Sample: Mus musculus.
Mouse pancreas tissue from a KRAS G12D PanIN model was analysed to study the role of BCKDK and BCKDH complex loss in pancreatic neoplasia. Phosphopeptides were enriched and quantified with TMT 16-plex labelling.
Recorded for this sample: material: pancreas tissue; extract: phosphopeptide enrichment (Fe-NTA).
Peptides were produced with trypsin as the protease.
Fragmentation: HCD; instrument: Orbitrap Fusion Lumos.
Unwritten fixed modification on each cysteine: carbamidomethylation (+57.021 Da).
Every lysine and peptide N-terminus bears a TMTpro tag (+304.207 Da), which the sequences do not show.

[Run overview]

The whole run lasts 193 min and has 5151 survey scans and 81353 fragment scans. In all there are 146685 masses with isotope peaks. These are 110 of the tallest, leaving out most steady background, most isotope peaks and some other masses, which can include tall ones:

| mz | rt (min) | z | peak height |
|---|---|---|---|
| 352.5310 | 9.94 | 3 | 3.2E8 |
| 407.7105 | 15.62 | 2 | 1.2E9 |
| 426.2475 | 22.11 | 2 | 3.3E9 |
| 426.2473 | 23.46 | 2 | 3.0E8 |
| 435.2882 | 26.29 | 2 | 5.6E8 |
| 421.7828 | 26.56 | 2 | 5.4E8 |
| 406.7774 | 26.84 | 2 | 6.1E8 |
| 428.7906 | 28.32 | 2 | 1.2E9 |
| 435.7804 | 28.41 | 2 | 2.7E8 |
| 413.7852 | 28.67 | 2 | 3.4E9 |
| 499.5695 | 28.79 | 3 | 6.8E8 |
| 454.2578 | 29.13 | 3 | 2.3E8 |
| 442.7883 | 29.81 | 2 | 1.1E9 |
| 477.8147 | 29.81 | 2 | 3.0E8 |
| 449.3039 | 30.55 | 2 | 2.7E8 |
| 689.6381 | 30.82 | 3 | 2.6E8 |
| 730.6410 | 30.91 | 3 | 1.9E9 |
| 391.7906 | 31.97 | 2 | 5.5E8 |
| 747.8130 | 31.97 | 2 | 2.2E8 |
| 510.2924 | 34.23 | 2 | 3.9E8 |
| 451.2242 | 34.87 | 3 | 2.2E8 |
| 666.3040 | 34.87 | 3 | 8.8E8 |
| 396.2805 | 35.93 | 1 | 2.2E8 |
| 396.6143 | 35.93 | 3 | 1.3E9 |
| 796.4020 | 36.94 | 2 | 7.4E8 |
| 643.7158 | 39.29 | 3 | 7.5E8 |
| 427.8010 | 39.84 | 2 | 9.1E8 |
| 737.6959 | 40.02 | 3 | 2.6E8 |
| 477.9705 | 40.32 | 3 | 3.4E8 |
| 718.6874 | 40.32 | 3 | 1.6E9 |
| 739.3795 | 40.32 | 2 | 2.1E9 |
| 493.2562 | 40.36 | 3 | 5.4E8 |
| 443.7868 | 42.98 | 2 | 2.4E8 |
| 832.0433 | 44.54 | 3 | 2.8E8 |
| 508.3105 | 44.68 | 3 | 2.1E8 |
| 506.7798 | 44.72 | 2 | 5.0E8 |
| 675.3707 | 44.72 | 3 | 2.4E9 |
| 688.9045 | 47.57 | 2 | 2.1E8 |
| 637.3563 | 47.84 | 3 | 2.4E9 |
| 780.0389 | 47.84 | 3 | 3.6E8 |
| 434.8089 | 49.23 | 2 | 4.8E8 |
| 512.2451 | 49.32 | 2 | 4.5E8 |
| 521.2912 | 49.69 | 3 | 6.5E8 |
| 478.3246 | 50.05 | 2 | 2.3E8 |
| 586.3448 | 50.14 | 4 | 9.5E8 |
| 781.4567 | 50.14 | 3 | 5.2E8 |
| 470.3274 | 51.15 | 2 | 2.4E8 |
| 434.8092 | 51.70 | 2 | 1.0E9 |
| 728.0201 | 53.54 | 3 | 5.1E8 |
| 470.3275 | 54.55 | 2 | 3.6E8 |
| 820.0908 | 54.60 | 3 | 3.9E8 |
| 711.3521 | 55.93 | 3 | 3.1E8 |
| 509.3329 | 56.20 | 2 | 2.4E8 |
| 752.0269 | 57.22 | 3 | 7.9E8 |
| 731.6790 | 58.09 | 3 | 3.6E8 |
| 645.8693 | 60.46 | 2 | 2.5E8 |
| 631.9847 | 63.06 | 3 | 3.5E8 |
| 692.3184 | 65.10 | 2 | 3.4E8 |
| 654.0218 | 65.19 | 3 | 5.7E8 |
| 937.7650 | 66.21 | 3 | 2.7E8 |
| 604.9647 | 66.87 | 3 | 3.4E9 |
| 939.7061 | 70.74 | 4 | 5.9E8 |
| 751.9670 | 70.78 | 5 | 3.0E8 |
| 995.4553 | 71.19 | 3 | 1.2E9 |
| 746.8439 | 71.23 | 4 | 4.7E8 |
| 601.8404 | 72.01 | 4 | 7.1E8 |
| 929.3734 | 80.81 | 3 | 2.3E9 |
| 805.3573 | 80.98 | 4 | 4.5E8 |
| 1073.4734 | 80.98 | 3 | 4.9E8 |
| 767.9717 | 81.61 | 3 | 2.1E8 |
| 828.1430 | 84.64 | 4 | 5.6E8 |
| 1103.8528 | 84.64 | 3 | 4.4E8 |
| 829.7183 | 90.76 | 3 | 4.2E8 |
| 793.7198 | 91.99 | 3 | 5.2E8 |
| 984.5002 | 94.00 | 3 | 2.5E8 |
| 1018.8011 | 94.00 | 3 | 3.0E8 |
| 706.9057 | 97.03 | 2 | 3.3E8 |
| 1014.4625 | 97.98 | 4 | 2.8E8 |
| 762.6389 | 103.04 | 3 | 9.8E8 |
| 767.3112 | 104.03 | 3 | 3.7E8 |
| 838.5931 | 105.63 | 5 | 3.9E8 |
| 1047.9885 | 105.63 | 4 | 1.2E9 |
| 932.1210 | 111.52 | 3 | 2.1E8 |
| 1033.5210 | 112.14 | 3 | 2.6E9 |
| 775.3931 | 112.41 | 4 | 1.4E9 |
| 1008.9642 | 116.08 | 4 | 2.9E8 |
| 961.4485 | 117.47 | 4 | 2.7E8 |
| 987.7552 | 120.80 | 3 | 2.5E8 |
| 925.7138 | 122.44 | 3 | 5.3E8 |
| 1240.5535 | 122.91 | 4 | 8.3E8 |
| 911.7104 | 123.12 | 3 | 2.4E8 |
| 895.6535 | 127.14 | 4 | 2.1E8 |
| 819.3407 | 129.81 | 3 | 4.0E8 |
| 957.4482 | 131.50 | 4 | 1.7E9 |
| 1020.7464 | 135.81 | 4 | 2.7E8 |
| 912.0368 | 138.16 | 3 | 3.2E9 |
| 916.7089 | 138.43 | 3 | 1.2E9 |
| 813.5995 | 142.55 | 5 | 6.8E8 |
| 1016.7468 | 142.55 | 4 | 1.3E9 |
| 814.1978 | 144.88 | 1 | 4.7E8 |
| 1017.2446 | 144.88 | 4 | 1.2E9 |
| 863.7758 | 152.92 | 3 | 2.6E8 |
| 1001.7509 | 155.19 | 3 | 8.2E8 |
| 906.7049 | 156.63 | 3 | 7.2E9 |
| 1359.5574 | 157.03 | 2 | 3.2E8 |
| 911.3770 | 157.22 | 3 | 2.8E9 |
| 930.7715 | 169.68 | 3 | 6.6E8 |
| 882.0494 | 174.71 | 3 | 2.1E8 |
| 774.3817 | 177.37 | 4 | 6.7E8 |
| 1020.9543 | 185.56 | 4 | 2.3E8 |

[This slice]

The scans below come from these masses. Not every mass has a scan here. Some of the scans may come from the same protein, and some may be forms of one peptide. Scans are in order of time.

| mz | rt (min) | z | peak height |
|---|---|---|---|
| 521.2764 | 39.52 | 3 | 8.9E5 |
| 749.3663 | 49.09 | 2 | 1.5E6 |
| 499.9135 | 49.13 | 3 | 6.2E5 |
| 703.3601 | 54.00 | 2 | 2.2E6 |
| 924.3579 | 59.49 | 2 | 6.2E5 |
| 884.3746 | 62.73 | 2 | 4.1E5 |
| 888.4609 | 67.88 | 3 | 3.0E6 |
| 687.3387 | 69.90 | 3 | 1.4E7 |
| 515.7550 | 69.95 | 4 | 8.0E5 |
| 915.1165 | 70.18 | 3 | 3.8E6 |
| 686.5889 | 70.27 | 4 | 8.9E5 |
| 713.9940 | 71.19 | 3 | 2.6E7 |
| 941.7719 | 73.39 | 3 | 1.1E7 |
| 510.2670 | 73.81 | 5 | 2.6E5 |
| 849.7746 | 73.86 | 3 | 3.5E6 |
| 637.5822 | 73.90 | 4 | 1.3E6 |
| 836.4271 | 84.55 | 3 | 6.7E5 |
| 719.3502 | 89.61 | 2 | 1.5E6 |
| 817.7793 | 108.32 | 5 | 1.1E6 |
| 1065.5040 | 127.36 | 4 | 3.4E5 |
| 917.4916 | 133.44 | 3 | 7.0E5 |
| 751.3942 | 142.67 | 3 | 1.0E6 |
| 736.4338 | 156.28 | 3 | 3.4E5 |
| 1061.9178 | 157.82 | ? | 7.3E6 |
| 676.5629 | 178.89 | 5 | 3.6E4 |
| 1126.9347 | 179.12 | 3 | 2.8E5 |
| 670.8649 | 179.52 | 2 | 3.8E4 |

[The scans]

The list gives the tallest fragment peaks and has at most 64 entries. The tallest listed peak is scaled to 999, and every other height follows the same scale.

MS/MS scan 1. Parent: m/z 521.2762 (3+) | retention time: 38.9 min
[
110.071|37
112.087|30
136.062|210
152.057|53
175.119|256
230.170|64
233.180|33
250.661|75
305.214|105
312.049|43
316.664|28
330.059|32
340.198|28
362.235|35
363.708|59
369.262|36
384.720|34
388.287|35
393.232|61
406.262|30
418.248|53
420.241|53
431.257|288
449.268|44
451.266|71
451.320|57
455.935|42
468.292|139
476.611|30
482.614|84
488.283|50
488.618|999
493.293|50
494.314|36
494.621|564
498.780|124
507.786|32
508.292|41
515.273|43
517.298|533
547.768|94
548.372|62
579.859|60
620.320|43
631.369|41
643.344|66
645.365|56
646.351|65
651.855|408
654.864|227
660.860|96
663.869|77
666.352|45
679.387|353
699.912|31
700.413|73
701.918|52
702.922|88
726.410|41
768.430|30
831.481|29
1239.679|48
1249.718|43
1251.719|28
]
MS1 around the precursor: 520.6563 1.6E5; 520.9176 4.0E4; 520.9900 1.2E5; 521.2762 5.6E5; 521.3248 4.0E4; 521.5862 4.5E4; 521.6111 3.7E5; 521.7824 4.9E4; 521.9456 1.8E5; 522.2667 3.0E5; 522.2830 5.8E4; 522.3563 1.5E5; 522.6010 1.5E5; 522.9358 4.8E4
Candidates, best first: {"GS[Phospho]PTRPNPPVR": "75%", "GSPT[Phospho]RPNPPVR": "20%"}
Too few site-determining ions to place the modification firmly.
Labelled peaks for the leading candidate:
112.087: imm. R-NH3
175.119: y(1)
305.214: cleaved tag
340.198: y(6)(2+)
362.235: b(1)
393.232: b(5)-H3PO4(2+)
418.248: y(7)(2+)
431.257: b(2)-H3PO4
451.266: y(4)-NH3
468.292: y(4)
488.618: parent-H3PO4(3+)
498.780: b(7)-H3PO4(2+)
508.292: y(9)-H2O(2+)
515.273: parent-H2O(3+)
517.298: y(9)(2+)
547.768: b(7)(2+)
645.365: b(10)-H3PO4(2+)
679.387: y(6)

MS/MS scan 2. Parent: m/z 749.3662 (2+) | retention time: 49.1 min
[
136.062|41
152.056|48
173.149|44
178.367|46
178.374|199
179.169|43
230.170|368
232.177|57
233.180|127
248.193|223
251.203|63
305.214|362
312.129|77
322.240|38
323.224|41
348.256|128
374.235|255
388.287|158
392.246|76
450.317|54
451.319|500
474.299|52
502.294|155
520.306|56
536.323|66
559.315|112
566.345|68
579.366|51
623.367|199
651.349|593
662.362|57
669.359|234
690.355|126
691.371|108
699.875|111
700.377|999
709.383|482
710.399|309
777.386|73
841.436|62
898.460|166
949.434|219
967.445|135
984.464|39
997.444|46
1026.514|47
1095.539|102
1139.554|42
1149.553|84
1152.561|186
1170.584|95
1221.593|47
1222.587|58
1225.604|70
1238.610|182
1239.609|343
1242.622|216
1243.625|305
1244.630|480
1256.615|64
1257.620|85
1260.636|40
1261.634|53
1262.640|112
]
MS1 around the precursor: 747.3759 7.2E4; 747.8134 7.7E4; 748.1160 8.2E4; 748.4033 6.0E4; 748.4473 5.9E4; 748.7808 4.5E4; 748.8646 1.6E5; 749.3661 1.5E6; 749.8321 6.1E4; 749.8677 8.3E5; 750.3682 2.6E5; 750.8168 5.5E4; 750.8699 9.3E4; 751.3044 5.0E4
Candidates, best first: {"S[Phospho]QGMSGDK": "99%"}
Labelled peaks:
305.214: cleaved tag
451.319: y(1)
502.294: b(2)-H3PO4
559.315: b(3)-H3PO4
566.345: y(2)
623.367: y(3)
690.355: b(4)-H3PO4
700.377: parent-H3PO4(2+)
710.399: y(4)
777.386: b(5)-H3PO4
841.436: y(5)
898.460: y(6)
949.434: b(7)-H3PO4
1026.514: y(7)

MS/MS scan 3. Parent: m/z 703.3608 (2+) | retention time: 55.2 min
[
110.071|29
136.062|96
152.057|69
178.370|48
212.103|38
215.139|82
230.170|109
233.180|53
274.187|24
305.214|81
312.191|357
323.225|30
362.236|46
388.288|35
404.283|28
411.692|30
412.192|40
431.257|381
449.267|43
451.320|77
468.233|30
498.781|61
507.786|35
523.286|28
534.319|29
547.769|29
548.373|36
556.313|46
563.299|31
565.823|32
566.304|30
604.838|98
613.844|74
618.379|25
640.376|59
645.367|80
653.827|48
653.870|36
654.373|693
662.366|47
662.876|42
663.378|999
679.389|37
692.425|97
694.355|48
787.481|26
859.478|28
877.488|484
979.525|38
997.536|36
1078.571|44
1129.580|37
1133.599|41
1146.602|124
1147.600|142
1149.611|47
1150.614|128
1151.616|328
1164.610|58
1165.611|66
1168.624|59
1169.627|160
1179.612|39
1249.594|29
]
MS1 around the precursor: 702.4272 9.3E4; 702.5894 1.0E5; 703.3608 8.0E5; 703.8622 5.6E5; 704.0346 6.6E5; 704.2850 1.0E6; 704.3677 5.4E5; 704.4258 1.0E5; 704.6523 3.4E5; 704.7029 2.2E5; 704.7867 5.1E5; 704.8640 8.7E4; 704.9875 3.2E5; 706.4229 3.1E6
Candidates, best first: {"GS[Phospho]PTRPNPPV": "99%"}
Labelled peaks:
215.139: y(2)
305.214: cleaved tag
312.191: y(3)
362.236: b(1)
431.257: b(2)-H3PO4
498.781: b(7)-H3PO4(2+)
523.286: y(5)
547.769: b(7)(2+)
566.304: internal-PTRPN
654.373: parent-H3PO4(2+)
662.366: y(6)-NH3
679.389: y(6)
694.355: parent-H2O(2+)
859.478: y(8)-H2O
877.488: y(8)

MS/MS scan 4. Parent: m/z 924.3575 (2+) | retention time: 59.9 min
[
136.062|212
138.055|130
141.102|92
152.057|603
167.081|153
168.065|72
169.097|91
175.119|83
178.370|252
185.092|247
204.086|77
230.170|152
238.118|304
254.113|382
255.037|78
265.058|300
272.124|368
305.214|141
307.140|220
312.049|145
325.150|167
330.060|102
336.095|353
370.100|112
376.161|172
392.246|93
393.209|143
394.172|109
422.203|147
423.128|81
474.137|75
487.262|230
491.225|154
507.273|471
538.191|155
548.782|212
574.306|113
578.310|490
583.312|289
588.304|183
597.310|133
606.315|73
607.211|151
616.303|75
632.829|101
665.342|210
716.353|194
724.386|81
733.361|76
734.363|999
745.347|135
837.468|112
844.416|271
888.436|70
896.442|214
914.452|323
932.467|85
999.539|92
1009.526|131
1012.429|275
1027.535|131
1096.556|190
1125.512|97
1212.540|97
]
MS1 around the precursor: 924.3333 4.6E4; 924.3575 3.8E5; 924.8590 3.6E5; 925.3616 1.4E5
Candidates, best first: {"SDASS[Phospho]PTIS[Phospho]PASS[Phospho]P": "95%"}
Labelled peaks:
185.092: y(2)-H3PO4
265.058: y(2)-H2O
272.124: y(3)-H3PO4
305.214: cleaved tag
336.095: internal-S[Phospho]PA
370.100: y(3)
392.246: b(1)
423.128: y(4)-H2O
507.273: b(2)
538.191: y(5)
578.310: b(3)
607.211: y(6)-H3PO4
665.342: b(4)
734.363: b(5)-H3PO4
932.467: b(7)-H3PO4
1012.429: b(7)-H2O
1125.512: b(8)-H2O
1212.540: b(9)-H3PO4

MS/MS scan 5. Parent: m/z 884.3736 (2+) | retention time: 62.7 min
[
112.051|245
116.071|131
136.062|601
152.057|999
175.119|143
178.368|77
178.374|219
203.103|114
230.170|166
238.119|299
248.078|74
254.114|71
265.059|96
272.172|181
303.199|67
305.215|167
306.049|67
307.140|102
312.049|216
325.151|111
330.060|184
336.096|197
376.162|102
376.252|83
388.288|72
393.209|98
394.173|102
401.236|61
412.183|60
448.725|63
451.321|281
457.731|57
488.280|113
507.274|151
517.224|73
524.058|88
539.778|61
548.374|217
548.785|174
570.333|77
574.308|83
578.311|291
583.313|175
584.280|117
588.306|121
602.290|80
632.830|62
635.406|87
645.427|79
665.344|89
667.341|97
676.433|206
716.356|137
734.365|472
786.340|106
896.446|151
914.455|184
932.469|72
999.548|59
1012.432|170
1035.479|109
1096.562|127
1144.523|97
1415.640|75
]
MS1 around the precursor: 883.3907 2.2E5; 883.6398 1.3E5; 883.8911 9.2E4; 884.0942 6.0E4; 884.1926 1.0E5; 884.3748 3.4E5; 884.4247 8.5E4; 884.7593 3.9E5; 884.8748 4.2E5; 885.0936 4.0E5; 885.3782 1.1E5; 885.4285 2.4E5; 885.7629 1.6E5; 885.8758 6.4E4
Compared with scan 4, this peptide measures about 79.97 Da lighter. Recurring here: scan 4's b(2), b(3) and b(4).
Candidates, best first: {"SDASS[Phospho]PTIS[Phospho]PASSP": "80%", "SDASS[Phospho]PTISPASS[Phospho]P": "10%", "SDASS[Phospho]PTISPAS[Phospho]SP": "5%"}
Too few site-determining ions to place the modification firmly.
Labelled peaks for the leading candidate:
116.071: y(1)
203.103: y(2)
305.215: cleaved tag
507.274: b(2)
578.311: b(3)
665.344: b(4)
734.365: b(5)-H3PO4
932.469: b(7)-H3PO4
1012.432: b(7)-H2O

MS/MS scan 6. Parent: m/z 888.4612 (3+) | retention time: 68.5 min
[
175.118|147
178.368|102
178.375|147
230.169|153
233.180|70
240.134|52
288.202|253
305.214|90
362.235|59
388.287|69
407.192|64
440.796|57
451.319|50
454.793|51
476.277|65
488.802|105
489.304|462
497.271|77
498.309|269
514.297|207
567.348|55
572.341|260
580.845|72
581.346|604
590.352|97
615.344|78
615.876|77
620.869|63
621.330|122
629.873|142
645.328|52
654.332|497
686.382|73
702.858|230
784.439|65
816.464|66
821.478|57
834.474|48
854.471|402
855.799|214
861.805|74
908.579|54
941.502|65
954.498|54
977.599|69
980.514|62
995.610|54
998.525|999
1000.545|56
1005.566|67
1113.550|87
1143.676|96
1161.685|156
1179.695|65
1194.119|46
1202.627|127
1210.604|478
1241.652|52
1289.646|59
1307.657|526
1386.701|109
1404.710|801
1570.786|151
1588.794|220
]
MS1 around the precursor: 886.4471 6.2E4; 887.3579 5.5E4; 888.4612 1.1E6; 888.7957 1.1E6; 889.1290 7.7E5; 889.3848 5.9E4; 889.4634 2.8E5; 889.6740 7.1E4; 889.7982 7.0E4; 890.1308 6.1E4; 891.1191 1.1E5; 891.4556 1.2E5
Candidates, best first: {"GNKS[Phospho]PSPPPDGSPAATPEIR": "50%", "GNKSPS[Phospho]PPPDGSPAATPEIR": "50%"}
Too few site-determining ions to place the modification firmly.
Labelled peaks for the leading candidate:
175.118: y(1)
240.134: internal-PAA
288.202: y(2)
305.214: cleaved tag
362.235: b(1)
407.192: internal-PPPD
454.793: b(3)(2+)
476.277: b(2)
489.304: b(4)-H3PO4(2+)
497.271: y(4)-NH3
514.297: y(4)
581.346: b(6)-H3PO4(2+)
615.344: y(5)
621.330: b(6)-H2O(2+)
629.873: b(7)-H3PO4(2+)
645.328: y(13)-H2O(2+)
654.332: y(13)(2+)
686.382: y(6)
702.858: y(14)(2+)
784.439: b(10)-H3PO4(2+)
854.471: y(8)
855.799: parent-H3PO4(3+)
908.579: b(3)
941.502: y(9)
977.599: b(4)-H3PO4
980.514: y(10)-H2O
998.525: y(10)
1113.550: y(11)
1161.685: b(6)-H3PO4
1210.604: y(12)
1241.652: b(6)-H2O
1289.646: y(13)-H2O
1307.657: y(13)
1386.701: y(14)-H2O
1404.710: y(14)
1570.786: y(16)-H2O
1588.794: y(16)

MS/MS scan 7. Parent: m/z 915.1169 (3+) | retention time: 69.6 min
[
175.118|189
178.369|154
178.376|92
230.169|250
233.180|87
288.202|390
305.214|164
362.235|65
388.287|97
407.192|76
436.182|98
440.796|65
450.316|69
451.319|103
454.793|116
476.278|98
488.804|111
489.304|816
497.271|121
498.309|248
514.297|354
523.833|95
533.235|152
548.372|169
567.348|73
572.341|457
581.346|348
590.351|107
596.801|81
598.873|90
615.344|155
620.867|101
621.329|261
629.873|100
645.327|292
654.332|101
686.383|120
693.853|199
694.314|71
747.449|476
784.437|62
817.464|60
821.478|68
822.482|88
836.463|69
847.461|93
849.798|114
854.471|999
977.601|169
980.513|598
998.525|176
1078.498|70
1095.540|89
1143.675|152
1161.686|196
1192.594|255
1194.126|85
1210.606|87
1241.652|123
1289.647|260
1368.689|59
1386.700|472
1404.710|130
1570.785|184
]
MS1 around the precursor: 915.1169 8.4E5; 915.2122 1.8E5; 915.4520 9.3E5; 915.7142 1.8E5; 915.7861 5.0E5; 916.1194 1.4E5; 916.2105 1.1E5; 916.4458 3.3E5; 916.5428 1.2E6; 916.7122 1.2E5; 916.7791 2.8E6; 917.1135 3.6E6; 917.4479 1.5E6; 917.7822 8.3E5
Candidates, best first: {"GNKS[Phospho]PSPPPDGS[Phospho]PAATPEIR": "98%"}
Labelled peaks:
175.118: y(1)
288.202: y(2)
305.214: cleaved tag
362.235: b(1)
407.192: internal-PPPD
454.793: b(3)(2+)
476.278: b(2)
489.304: b(4)-H3PO4(2+)
497.271: y(4)-NH3
514.297: y(4)
581.346: b(6)-H3PO4(2+)
596.801: y(12)-H3PO4(2+)
615.344: y(5)
621.329: b(6)-H2O(2+)
629.873: b(7)-H3PO4(2+)
645.327: y(13)-H3PO4(2+)
686.383: y(6)
693.853: y(14)-H3PO4(2+)
694.314: y(13)(2+)
784.437: b(10)-H3PO4(2+)
836.463: y(8)-H2O
854.471: y(8)
977.601: b(4)-H3PO4
980.513: y(10)-H3PO4
1078.498: y(10)
1095.540: y(11)-H3PO4
1161.686: b(6)-H3PO4
1192.594: y(12)-H3PO4
1241.652: b(6)-H2O
1289.647: y(13)-H3PO4
1386.700: y(14)-H3PO4
1570.785: y(16)-H3PO4

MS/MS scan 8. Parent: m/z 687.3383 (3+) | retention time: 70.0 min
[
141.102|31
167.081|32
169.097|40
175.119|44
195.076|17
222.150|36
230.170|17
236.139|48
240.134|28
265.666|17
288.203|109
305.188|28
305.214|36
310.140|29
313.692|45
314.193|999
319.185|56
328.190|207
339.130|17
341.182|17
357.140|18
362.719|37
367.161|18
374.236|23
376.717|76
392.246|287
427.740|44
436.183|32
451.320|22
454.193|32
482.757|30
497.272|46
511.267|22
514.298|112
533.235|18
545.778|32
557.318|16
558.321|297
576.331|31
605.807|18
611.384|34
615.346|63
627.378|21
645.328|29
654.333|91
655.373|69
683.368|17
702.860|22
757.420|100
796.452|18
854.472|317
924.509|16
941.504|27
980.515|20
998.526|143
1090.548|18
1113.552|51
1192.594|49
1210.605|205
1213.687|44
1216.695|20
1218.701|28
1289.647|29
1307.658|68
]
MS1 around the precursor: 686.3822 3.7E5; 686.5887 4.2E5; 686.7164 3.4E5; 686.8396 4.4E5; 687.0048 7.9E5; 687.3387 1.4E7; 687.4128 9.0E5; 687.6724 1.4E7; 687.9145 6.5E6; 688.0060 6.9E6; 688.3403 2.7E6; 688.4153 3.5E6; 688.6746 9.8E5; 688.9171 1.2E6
Relative to scan 7, this peptide measures about 683.34 Da lighter. Shared peaks include scan 7's y(1), y(2), y(4), y(5) and y(8).
Candidates, best first: {"SPS[Phospho]PPPDGSPAATPEIR": "95%"}
Labelled peaks:
141.102: internal-PA-CO
169.097: internal-PA
175.119: y(1)
240.134: internal-PAA
288.203: y(2)
305.214: cleaved tag
310.140: internal-PPD
341.182: internal-PAAT
357.140: internal-PDGS
367.161: internal-PPDG
392.246: b(1)
427.740: y(8)(2+)
454.193: internal-PPDGS
497.272: y(4)-NH3
514.298: y(4)
558.321: b(3)-H3PO4
605.807: y(12)(2+)
615.346: y(5)
645.328: y(13)-H2O(2+)
654.333: y(13)(2+)
655.373: b(4)-H3PO4
702.860: y(14)(2+)
757.420: y(7)
854.472: y(8)
941.504: y(9)
980.515: y(10)-H2O
998.526: y(10)
1113.552: y(11)
1192.594: y(12)-H2O
1210.605: y(12)
1289.647: y(13)-H2O
1307.658: y(13)

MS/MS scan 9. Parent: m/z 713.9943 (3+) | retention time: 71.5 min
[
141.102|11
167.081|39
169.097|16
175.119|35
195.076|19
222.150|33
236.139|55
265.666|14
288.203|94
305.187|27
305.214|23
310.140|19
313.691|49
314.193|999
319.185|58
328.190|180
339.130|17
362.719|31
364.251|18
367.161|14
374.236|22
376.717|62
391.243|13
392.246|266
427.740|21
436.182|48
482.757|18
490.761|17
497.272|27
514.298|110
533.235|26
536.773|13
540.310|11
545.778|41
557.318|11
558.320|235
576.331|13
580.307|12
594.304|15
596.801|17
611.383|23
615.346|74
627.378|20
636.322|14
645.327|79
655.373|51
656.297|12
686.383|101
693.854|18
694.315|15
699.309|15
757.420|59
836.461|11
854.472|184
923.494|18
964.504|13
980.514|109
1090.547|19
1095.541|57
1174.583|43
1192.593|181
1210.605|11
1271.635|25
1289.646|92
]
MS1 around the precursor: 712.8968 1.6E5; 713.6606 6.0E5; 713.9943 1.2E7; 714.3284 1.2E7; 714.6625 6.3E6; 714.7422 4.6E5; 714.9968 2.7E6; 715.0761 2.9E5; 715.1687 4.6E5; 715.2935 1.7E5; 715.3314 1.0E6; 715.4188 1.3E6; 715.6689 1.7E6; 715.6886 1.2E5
Relative to scan 8, the neutral mass is about 79.97 Da heavier. The peaks in common include that scan's b(1), y(1), y(2), y(4), y(5), y(7), y(8) and y(8)(2+). Shifted by that mass, divided by the ion's charge: that scan's y(13)(2+) to 694.315.
Candidates, best first: {"SPS[Phospho]PPPDGS[Phospho]PAATPEIR": "95%"}
Labelled peaks:
141.102: internal-PA-CO
169.097: internal-PA
175.119: y(1)
288.203: y(2)
305.214: cleaved tag
310.140: internal-PPD
364.251: a(1)
367.161: internal-PPDG
392.246: b(1)
427.740: y(8)(2+)
490.761: y(10)-H3PO4(2+)
497.272: y(4)-NH3
514.298: y(4)
558.320: b(3)-H3PO4
596.801: y(12)-H3PO4(2+)
615.346: y(5)
645.327: y(13)-H3PO4(2+)
655.373: b(4)-H3PO4
656.297: b(3)
686.383: y(6)
693.854: y(14)-H3PO4(2+)
694.315: y(13)(2+)
757.420: y(7)
836.461: y(8)-H2O
854.472: y(8)
923.494: y(9)-H3PO4
964.504: b(7)-H3PO4
980.514: y(10)-H3PO4
1095.541: y(11)-H3PO4
1192.593: y(12)-H3PO4
1289.646: y(13)-H3PO4

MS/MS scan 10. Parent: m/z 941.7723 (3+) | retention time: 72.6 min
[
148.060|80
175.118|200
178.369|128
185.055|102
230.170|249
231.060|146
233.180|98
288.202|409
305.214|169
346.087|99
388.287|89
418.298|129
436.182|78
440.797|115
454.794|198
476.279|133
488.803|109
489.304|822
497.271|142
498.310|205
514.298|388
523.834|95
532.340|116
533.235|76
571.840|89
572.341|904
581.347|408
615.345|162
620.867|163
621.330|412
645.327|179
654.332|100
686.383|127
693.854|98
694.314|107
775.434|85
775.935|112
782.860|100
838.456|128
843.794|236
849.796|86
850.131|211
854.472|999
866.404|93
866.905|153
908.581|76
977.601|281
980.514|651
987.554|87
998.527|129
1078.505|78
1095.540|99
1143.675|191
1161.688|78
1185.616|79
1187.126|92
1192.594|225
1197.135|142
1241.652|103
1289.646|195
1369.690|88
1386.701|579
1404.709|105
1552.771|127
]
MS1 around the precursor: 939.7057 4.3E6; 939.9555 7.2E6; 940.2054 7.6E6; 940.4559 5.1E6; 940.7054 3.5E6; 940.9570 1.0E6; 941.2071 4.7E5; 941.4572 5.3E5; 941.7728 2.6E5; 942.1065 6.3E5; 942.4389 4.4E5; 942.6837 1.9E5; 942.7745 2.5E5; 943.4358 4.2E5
Candidates, best first: not identified

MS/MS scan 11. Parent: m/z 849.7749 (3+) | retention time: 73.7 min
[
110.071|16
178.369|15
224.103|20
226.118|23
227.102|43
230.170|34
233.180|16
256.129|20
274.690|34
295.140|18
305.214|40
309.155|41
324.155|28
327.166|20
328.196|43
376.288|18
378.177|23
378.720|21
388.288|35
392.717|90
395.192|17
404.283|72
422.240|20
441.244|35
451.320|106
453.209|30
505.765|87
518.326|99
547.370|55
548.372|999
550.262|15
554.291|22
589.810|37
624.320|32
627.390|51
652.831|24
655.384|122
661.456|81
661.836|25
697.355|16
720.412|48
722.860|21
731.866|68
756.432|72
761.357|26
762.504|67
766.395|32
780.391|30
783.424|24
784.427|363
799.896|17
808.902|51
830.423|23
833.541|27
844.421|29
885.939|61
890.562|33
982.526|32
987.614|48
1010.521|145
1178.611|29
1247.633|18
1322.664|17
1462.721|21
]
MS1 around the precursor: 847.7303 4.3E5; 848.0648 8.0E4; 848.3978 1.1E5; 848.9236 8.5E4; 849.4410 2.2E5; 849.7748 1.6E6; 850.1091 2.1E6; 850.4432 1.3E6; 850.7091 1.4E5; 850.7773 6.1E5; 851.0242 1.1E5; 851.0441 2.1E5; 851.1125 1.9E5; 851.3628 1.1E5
Candidates, best first: {"VNHEPEPASGAS[Phospho]PGATIPK": "95%", "VNHEPEPAS[Phospho]GASPGATIPK": "5%"}
Too few site-determining ions to place the modification firmly.
Labelled peaks for the leading candidate:
110.071: imm. H
226.118: internal-PGA
227.102: internal-EP
256.129: internal-PAS
274.690: y(2)(2+)
305.214: cleaved tag
324.155: internal-PEP
327.166: internal-PGAT
328.196: b(3)(2+)
376.288: a(1)
392.717: b(4)(2+)
395.192: internal-PEPA
404.283: b(1)
441.244: b(5)(2+)
451.320: y(1)
505.765: b(6)(2+)
518.326: b(2)
548.372: y(2)
554.291: b(7)(2+)
589.810: b(8)(2+)
624.320: b(9)-H2O(2+)
627.390: a(3)
652.831: b(10)-H2O(2+)
655.384: b(3)
661.456: y(3)
661.836: b(10)(2+)
697.355: b(11)(2+)
720.412: y(13)-H3PO4(2+)
731.866: b(12)-H3PO4(2+)
756.432: a(4)
762.504: y(4)
780.391: b(13)-H3PO4(2+)
784.427: b(4)
808.902: b(14)-H3PO4(2+)
833.541: y(5)
844.421: b(15)-H3PO4(2+)
890.562: y(6)
982.526: a(6)
987.614: y(7)
1010.521: b(6)
1178.611: b(8)
1247.633: b(9)-H2O
1322.664: b(10)
1462.721: b(12)-H3PO4

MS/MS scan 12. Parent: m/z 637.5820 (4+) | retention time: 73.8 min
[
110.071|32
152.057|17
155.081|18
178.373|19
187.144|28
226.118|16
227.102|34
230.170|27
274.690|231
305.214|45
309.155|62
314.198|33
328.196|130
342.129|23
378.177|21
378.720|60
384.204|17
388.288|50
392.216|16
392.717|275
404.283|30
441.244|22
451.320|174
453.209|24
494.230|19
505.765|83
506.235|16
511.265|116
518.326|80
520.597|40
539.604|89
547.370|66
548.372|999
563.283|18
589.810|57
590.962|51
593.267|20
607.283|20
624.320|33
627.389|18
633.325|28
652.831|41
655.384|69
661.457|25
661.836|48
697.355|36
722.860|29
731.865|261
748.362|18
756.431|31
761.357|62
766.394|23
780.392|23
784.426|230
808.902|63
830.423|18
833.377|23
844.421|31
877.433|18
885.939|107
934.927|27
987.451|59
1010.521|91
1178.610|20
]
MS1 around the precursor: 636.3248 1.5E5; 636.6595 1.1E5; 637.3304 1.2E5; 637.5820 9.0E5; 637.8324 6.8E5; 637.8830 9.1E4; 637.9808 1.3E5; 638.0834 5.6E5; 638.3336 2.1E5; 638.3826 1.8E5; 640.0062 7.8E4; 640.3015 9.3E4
Same neutral mass as scan 11, in a different charge state and at about the same time. The peaks in common include scan 11's b(8), b(8)(2+), b(10)(2+), b(11)(2+), y(1), y(2), y(2)(2+) and y(3).
Candidates, best first: {"VNHEPEPASGAS[Phospho]PGATIPK": "95%"}
Labelled peaks:
110.071: imm. H
155.081: internal-PG
226.118: internal-PGA
227.102: internal-EP
274.690: y(2)(2+)
305.214: cleaved tag
328.196: b(3)(2+)
384.204: b(4)-NH3(2+)
392.717: b(4)(2+)
404.283: b(1)
441.244: b(5)(2+)
451.320: y(1)
505.765: b(6)(2+)
518.326: b(2)
548.372: y(2)
589.810: b(8)(2+)
624.320: b(9)-H2O(2+)
627.389: a(3)
633.325: b(9)(2+)
652.831: b(10)-H2O(2+)
655.384: b(3)
661.457: y(3)
661.836: b(10)(2+)
697.355: b(11)(2+)
731.865: b(12)-H3PO4(2+)
756.431: a(4)
780.392: b(13)-H3PO4(2+)
784.426: b(4)
808.902: b(14)-H3PO4(2+)
844.421: b(15)-H3PO4(2+)
934.927: b(16)-H2O(2+)
1010.521: b(6)
1178.610: b(8)

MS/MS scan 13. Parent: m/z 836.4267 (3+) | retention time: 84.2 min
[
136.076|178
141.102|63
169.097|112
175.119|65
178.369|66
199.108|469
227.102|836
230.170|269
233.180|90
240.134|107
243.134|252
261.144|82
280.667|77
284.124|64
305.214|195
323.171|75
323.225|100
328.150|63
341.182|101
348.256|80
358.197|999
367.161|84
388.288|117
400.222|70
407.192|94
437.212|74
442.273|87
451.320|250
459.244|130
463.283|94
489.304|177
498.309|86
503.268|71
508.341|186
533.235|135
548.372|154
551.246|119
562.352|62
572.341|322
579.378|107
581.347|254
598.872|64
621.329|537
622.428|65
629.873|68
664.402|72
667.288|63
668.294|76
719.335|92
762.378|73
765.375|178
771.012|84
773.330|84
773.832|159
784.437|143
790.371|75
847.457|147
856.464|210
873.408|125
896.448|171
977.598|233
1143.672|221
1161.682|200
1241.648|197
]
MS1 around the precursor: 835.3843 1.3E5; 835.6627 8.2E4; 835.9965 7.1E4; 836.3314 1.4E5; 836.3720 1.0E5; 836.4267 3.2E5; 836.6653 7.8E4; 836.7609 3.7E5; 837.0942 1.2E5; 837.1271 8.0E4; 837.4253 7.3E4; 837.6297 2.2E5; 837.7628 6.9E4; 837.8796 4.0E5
Candidates, best first: {"GNKS[Phospho]PSPPPDGSPAATPEI": "80%", "GNKSPS[Phospho]PPPDGSPAATPEI": "10%"}
Too few site-determining ions to place the modification firmly.
Labelled peaks for the leading candidate:
240.134: internal-PAA
243.134: y(2)-H2O
261.144: y(2)
305.214: cleaved tag
328.150: internal-TPE
341.182: internal-PAAT
358.197: y(3)
367.161: internal-PPDG
407.192: internal-PPPD
459.244: y(4)
489.304: b(4)-H3PO4(2+)
551.246: internal-PPPDGS
581.347: b(6)-H3PO4(2+)
621.329: b(6)-H2O(2+)
629.873: b(7)-H3PO4(2+)
784.437: b(10)-H3PO4(2+)
856.464: b(12)-H3PO4(2+)
896.448: b(12)-H2O(2+)
977.598: b(4)-H3PO4
1161.682: b(6)-H3PO4
1241.648: b(6)-H2O

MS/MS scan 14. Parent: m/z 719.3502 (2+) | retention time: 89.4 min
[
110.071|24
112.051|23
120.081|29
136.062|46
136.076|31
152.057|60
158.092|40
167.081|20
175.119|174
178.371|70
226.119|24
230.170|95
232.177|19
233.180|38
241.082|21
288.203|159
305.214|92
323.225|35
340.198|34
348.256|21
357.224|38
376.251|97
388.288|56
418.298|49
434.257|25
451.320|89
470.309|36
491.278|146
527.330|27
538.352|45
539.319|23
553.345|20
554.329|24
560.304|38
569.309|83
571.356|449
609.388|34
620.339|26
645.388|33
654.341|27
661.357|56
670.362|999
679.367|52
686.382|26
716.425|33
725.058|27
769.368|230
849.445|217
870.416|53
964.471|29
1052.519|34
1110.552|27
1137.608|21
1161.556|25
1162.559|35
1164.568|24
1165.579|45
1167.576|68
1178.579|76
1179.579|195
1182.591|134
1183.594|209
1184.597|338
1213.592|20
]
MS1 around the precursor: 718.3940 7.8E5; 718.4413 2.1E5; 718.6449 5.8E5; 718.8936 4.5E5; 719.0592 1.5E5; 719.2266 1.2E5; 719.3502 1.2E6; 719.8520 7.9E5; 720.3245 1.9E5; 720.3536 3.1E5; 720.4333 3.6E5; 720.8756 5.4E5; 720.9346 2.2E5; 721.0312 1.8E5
Candidates, best first: {"ADYDTLS[Phospho]LR": "99%"}
Labelled peaks:
136.076: imm. Y
158.092: y(1)-NH3
175.119: y(1)
288.203: y(2)
305.214: cleaved tag
348.256: a(1)
357.224: y(3)-H3PO4
376.251: b(1)
470.309: y(4)-H3PO4
491.278: b(2)
571.356: y(5)-H3PO4
654.341: b(3)
670.362: parent-H3PO4(2+)
686.382: y(6)-H3PO4
769.368: b(4)
849.445: y(7)-H3PO4
870.416: b(5)
964.471: y(8)-H3PO4
1052.519: b(7)-H3PO4

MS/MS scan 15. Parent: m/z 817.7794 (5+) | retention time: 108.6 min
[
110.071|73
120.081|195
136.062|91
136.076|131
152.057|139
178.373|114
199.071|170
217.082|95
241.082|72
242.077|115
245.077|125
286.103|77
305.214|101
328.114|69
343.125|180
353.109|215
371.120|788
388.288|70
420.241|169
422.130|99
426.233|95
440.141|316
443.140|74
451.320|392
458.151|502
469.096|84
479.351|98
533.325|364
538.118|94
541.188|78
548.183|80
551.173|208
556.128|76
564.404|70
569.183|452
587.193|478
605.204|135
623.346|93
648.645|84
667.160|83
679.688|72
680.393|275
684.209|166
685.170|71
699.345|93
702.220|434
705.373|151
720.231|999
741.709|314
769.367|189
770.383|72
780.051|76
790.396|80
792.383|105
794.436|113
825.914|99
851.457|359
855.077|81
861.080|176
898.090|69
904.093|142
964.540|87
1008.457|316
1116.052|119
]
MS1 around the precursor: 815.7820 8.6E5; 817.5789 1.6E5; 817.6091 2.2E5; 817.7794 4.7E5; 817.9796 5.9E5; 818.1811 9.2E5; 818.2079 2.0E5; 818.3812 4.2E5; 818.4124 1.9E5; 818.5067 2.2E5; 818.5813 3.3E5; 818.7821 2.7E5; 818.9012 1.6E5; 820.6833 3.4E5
Candidates, best first: {"DLFNGLDS[Phospho]EEENDGEEEVRPSKDEIGSSSGR": "75%", "DLFNGLDSEEENDGEEEVRPS[Phospho]KDEIGSSSGR": "15%"}
Too few site-determining ions to place the modification firmly.
Labelled peaks for the leading candidate:
120.081: imm. F
305.214: cleaved tag
420.241: b(1)
533.325: b(2)
679.688: y(16)(3+)
680.393: b(3)
741.709: y(18)(3+)
780.051: y(19)(3+)
792.383: y(8)
794.436: b(4)
851.457: b(5)
861.080: y(21)(3+)
904.093: y(22)(3+)
964.540: b(6)

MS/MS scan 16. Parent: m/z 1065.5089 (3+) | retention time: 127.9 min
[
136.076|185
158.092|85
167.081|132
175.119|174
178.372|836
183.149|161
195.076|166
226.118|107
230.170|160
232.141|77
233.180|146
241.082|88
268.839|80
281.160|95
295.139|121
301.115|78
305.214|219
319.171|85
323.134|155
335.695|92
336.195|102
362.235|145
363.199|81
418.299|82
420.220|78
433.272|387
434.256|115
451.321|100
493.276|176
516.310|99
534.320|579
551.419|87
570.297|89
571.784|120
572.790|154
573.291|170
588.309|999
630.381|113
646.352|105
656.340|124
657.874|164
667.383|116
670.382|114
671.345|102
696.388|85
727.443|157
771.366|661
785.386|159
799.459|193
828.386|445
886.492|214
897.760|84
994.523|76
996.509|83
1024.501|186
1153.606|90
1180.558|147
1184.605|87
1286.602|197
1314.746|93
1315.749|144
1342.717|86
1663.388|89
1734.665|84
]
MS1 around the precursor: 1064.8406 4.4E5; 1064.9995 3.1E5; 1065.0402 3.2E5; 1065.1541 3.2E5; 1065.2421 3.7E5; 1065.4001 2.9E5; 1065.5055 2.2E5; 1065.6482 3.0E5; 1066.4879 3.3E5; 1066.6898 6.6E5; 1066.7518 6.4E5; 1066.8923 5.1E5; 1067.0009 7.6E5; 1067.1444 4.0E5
Candidates, best first: {"GMYDGPVFDLTTT[Phospho]PKGGT[Phospho]PAGSTR": "75%", "GMYDGPVFDLTT[Phospho]TPKGGT[Phospho]PAGSTR": "10%", "GMYDGPVFDLT[Phospho]TTPKGGT[Phospho]PAGSTR": "10%"}
Too few site-determining ions to place the modification firmly.
Labelled peaks for the leading candidate:
136.076: imm. Y
158.092: y(1)-NH3
175.119: y(1)
226.118: internal-PAG
305.214: cleaved tag
362.235: b(1)
363.199: y(3)
420.220: y(4)
493.276: b(2)
570.297: y(6)-H2O
588.309: y(6)
656.340: b(3)
657.874: y(11)-H3PO4(2+)
671.345: y(7)-H3PO4
771.366: b(4)
785.386: y(9)-H3PO4
828.386: b(5)
996.509: a(7)
1024.501: b(7)
1286.602: b(9)
1314.746: y(11)-H3PO4
1315.749: y(11)-H3PO4 13C

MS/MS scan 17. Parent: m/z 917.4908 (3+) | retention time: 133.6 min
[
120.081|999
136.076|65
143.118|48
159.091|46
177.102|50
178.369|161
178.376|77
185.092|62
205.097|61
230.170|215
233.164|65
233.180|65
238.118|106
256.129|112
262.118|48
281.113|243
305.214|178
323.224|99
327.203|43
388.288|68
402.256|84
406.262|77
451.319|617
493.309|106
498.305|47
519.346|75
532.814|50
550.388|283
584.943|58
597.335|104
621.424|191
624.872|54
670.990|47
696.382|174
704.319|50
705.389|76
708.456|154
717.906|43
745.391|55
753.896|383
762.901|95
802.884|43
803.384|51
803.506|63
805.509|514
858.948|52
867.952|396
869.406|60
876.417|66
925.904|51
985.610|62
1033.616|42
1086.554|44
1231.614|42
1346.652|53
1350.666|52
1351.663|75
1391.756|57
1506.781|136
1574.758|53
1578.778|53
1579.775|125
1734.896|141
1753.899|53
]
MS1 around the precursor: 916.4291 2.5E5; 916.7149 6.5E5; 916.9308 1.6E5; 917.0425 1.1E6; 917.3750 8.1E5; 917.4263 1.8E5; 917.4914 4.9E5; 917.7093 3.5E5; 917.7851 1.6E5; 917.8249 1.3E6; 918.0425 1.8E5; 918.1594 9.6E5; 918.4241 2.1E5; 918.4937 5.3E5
Candidates, best first: {"TLQRLS[Phospho]SGFDDIDLPSAVK": "95%"}
Labelled peaks:
120.081: imm. F
177.102: internal-GF-CO
185.092: internal-PS
205.097: internal-GF
238.118: internal-PSA-H2O
256.129: internal-PSA
305.214: cleaved tag
402.256: b(4)(2+)
406.262: b(1)
451.319: y(1)
493.309: b(6)-H3PO4(2+)
519.346: b(2)
550.388: y(2)
621.424: y(3)
696.382: b(10)-H3PO4(2+)
708.456: y(4)
753.896: b(11)-H3PO4(2+)
802.884: b(11)(2+)
803.384: b(11)(2+) 13C
803.506: b(4)
805.509: y(5)
867.952: b(13)-H3PO4(2+)
985.610: b(6)-H3PO4
1033.616: y(7)
1391.756: b(10)-H3PO4
1506.781: b(11)-H3PO4
1734.896: b(13)-H3PO4

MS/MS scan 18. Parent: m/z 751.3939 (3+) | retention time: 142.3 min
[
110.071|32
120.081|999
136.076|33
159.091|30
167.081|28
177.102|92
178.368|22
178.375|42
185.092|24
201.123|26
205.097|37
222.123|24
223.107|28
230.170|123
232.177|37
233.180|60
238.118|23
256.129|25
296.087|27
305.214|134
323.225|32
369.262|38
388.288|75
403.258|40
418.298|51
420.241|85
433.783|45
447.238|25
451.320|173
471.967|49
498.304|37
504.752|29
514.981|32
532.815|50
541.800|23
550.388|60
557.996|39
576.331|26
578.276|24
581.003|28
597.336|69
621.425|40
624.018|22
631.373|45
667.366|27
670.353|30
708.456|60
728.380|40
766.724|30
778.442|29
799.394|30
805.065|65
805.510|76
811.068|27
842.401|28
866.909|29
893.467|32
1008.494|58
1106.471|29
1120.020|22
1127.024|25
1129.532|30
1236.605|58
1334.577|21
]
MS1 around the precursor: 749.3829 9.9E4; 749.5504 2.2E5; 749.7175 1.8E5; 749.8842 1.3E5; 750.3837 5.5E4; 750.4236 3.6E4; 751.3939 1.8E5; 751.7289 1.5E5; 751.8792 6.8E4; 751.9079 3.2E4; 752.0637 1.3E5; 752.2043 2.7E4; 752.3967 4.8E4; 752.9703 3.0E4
Relative to scan 17, this peptide measures about 498.29 Da lighter. The peaks in common include scan 17's y(1), y(2), y(3), y(4) and y(5).
Candidates, best first: {"LSS[Phospho]GFDDIDLPSAVK": "60%", "LS[Phospho]SGFDDIDLPSAVK": "35%"}
Too few site-determining ions to place the modification firmly.
Labelled peaks for the leading candidate:
120.081: imm. F
167.081: internal-PS-H2O
177.102: internal-GF-CO
185.092: internal-PS
205.097: internal-GF
238.118: internal-PSA-H2O
256.129: internal-PSA
305.214: cleaved tag
403.258: y(5)(2+)
418.298: b(1)
451.320: y(1)
550.388: y(2)
621.425: y(3)
631.373: y(9)(2+)
708.456: y(4)
778.442: b(5)-H3PO4
805.510: y(5)
893.467: b(6)-H3PO4
1008.494: b(7)-H3PO4
1106.471: b(7)
1236.605: b(9)-H3PO4
1334.577: b(9)

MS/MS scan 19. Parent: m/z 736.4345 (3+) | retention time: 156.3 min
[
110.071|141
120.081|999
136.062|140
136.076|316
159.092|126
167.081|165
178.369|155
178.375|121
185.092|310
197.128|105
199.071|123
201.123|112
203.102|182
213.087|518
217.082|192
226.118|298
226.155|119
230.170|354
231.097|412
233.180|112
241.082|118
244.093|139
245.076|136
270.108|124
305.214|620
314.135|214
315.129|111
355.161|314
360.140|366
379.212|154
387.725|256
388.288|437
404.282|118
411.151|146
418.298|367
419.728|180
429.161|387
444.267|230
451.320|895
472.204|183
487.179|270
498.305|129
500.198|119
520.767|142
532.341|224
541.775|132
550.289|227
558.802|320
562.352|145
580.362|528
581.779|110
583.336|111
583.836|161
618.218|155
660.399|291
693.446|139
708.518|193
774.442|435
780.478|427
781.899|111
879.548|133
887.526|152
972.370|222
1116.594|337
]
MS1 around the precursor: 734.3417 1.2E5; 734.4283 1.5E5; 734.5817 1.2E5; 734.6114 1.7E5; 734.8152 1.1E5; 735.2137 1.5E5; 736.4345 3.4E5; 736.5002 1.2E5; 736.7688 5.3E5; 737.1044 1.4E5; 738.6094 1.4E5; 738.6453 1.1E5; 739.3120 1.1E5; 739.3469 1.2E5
Candidates, best first: {"LNQNLNDVLVSLEK": "99%"}
Labelled peaks:
305.214: cleaved tag
418.298: b(1)
451.320: y(1)
532.341: b(2)
562.352: y(2)-H2O
580.362: y(2)
660.399: b(3)
693.446: y(3)
774.442: b(4)
780.478: y(4)
879.548: y(5)
887.526: b(5)
1116.594: b(7)

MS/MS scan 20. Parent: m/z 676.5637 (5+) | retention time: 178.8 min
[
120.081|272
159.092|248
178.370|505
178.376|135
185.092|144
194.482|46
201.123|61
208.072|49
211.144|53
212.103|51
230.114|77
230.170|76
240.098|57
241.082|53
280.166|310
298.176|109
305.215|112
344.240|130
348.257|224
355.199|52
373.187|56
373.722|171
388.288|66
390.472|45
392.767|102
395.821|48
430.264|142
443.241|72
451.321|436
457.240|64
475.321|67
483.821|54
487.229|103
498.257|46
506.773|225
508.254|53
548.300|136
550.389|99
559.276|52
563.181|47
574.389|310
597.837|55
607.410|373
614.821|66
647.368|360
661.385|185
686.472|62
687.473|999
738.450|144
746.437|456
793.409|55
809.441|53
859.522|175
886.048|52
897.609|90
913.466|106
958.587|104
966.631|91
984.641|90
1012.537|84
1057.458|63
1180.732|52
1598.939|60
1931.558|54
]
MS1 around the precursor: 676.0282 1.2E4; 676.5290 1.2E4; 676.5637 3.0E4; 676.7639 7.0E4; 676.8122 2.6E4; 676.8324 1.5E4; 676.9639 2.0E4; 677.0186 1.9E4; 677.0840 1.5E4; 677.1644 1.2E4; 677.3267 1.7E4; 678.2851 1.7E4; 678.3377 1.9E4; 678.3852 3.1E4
Candidates, best first: {"AGDVVLVIPFQNPEEQDEGWLMGVK": "90%"}
Labelled peaks:
120.081: imm. F
159.092: imm. W
305.215: cleaved tag
348.257: a(1)
373.187: internal-PFQ
451.321: y(1)
487.229: internal-PFQN
548.300: b(3)
550.389: y(2)
607.410: y(3)
647.368: b(4)
738.450: y(4)
746.437: b(5)
859.522: b(6)
958.587: b(7)

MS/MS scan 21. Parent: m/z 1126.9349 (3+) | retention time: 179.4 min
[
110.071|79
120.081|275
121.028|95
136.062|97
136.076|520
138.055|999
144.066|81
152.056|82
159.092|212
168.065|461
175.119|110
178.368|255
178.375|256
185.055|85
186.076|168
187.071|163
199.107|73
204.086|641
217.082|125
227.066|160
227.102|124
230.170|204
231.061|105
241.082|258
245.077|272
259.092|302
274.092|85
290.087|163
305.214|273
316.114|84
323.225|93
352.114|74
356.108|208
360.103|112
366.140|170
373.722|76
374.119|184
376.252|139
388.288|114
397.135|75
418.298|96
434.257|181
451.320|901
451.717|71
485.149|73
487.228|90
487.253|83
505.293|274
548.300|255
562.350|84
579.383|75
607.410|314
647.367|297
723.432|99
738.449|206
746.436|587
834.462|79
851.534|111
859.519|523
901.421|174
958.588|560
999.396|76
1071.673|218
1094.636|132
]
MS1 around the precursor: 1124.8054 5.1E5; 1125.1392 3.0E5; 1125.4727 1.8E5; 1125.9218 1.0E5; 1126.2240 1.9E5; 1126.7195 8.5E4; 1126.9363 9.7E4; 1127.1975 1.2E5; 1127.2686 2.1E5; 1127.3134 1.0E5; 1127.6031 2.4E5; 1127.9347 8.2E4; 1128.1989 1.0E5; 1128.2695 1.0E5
Same neutral mass as scan 20, in a different charge state. Recurring here: that scan's b(3), b(4), b(5), b(6), b(7), y(1), y(3) and y(4).
Candidates, best first: {"AGDVVLVIPFQNPEEQDEGWLMGVK": "99%"}
Labelled peaks:
120.081: imm. F
159.092: imm. W
305.214: cleaved tag
376.252: b(1)
451.320: y(1)
487.228: internal-PFQN
548.300: b(3)
607.410: y(3)
647.367: b(4)
738.449: y(4)
746.436: b(5)
851.534: y(5)
859.519: b(6)
958.588: b(7)
1071.673: b(8)
1094.636: y(7)

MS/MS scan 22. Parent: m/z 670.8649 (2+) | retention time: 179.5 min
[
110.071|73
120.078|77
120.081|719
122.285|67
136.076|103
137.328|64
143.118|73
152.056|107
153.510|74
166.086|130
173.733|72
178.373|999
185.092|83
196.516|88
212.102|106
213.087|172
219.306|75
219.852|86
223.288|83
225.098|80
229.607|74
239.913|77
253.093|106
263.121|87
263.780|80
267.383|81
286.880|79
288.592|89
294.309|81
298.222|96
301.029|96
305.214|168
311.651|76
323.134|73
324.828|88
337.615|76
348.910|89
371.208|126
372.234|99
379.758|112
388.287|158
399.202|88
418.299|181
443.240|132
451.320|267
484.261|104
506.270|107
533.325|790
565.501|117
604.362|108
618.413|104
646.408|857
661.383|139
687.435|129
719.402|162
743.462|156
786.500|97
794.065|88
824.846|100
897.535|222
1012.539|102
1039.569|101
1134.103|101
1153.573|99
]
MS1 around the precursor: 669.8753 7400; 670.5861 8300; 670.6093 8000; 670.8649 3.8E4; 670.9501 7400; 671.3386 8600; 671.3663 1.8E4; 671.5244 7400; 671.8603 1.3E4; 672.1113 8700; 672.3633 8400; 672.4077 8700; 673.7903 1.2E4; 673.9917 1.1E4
Candidates, best first: {"LDLPPGFMF": "99%"}
Labelled peaks:
120.081: imm. F
166.086: y(1)
305.214: cleaved tag
399.202: internal-PPGF
418.299: b(1)
533.325: b(2)
618.413: a(3)
646.408: b(3)
743.462: b(4)
897.535: b(6)

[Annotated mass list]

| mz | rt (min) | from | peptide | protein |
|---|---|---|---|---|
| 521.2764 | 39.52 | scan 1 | GS[Phospho]PTRPNPPVR (site uncertain) | Dpysl3 |
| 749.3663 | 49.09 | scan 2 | S[Phospho]QGMSGDK | Pkp3 |
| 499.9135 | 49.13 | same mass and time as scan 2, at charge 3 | S[Phospho]QGMSGDK | Pkp3 |
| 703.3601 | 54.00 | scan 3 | GS[Phospho]PTRPNPPV | Dpysl3 |
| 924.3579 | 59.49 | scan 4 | SDASS[Phospho]PTIS[Phospho]PASS[Phospho]P | Klf13 |
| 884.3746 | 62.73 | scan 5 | SDASS[Phospho]PTIS[Phospho]PASSP (site uncertain) | Klf13 |
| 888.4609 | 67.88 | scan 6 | GNKS[Phospho]PSPPPDGSPAATPEIR (site uncertain) | Bin1 |
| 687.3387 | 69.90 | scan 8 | SPS[Phospho]PPPDGSPAATPEIR | Bin1 |
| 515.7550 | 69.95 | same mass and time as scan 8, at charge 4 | SPS[Phospho]PPPDGSPAATPEIR | Bin1 |
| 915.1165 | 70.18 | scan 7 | GNKS[Phospho]PSPPPDGS[Phospho]PAATPEIR | Bin1 |
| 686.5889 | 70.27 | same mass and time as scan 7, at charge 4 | GNKS[Phospho]PSPPPDGS[Phospho]PAATPEIR | Bin1 |
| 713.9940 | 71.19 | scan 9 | SPS[Phospho]PPPDGS[Phospho]PAATPEIR | Bin1 |
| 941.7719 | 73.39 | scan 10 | unknown | - |
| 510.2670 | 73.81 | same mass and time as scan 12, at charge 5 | VNHEPEPASGAS[Phospho]PGATIPK | Bin1 |
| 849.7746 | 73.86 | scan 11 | VNHEPEPASGAS[Phospho]PGATIPK (site uncertain) | Bin1 |
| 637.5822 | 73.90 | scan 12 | VNHEPEPASGAS[Phospho]PGATIPK | Bin1 |
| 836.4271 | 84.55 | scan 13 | GNKS[Phospho]PSPPPDGSPAATPEI (site uncertain) | Bin1 |
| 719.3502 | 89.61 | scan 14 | ADYDTLS[Phospho]LR | Pkp3 |
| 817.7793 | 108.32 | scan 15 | DLFNGLDS[Phospho]EEENDGEEEVRPSKDEIGSSSGR (site uncertain) | Lysmd1 |
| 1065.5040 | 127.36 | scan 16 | GMYDGPVFDLTTT[Phospho]PKGGT[Phospho]PAGSTR (site uncertain) | Dpysl3 |
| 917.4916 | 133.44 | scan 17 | TLQRLS[Phospho]SGFDDIDLPSAVK | Pkp3 |
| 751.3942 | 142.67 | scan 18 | LSS[Phospho]GFDDIDLPSAVK (site uncertain) | Pkp3 |
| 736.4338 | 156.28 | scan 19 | LNQNLNDVLVSLEK | Bin1 |
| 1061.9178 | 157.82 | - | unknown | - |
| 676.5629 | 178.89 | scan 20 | AGDVVLVIPFQNPEEQDEGWLMGVK | Bin1 |
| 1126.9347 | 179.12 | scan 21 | AGDVVLVIPFQNPEEQDEGWLMGVK | Bin1 |
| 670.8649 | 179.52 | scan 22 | LDLPPGFMF | Bin1 |

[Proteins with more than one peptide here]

- Scans 1, 3 and 16: 3 peptides of Dihydropyrimidinase-related protein 3 (Dpysl3, Q62188). These scans cover residues 497-531 of its 570 residues.
- Scans 2, 14, 17 and 18: 4 peptides of Plakophilin-3 (Pkp3, Q9QY23). These scans cover residues 95-102, 174-182 and 308-326 of its 797 residues.
- Scans 6, 7, 8, 9, 11, 12, 13, 19, 20, 21 and 22: 7 peptides of Myc box-dependent-interacting protein 1 (Bin1, O08539). These scans cover residues 259-272, 293-331, 510-518 and 538-562 of its 588 residues.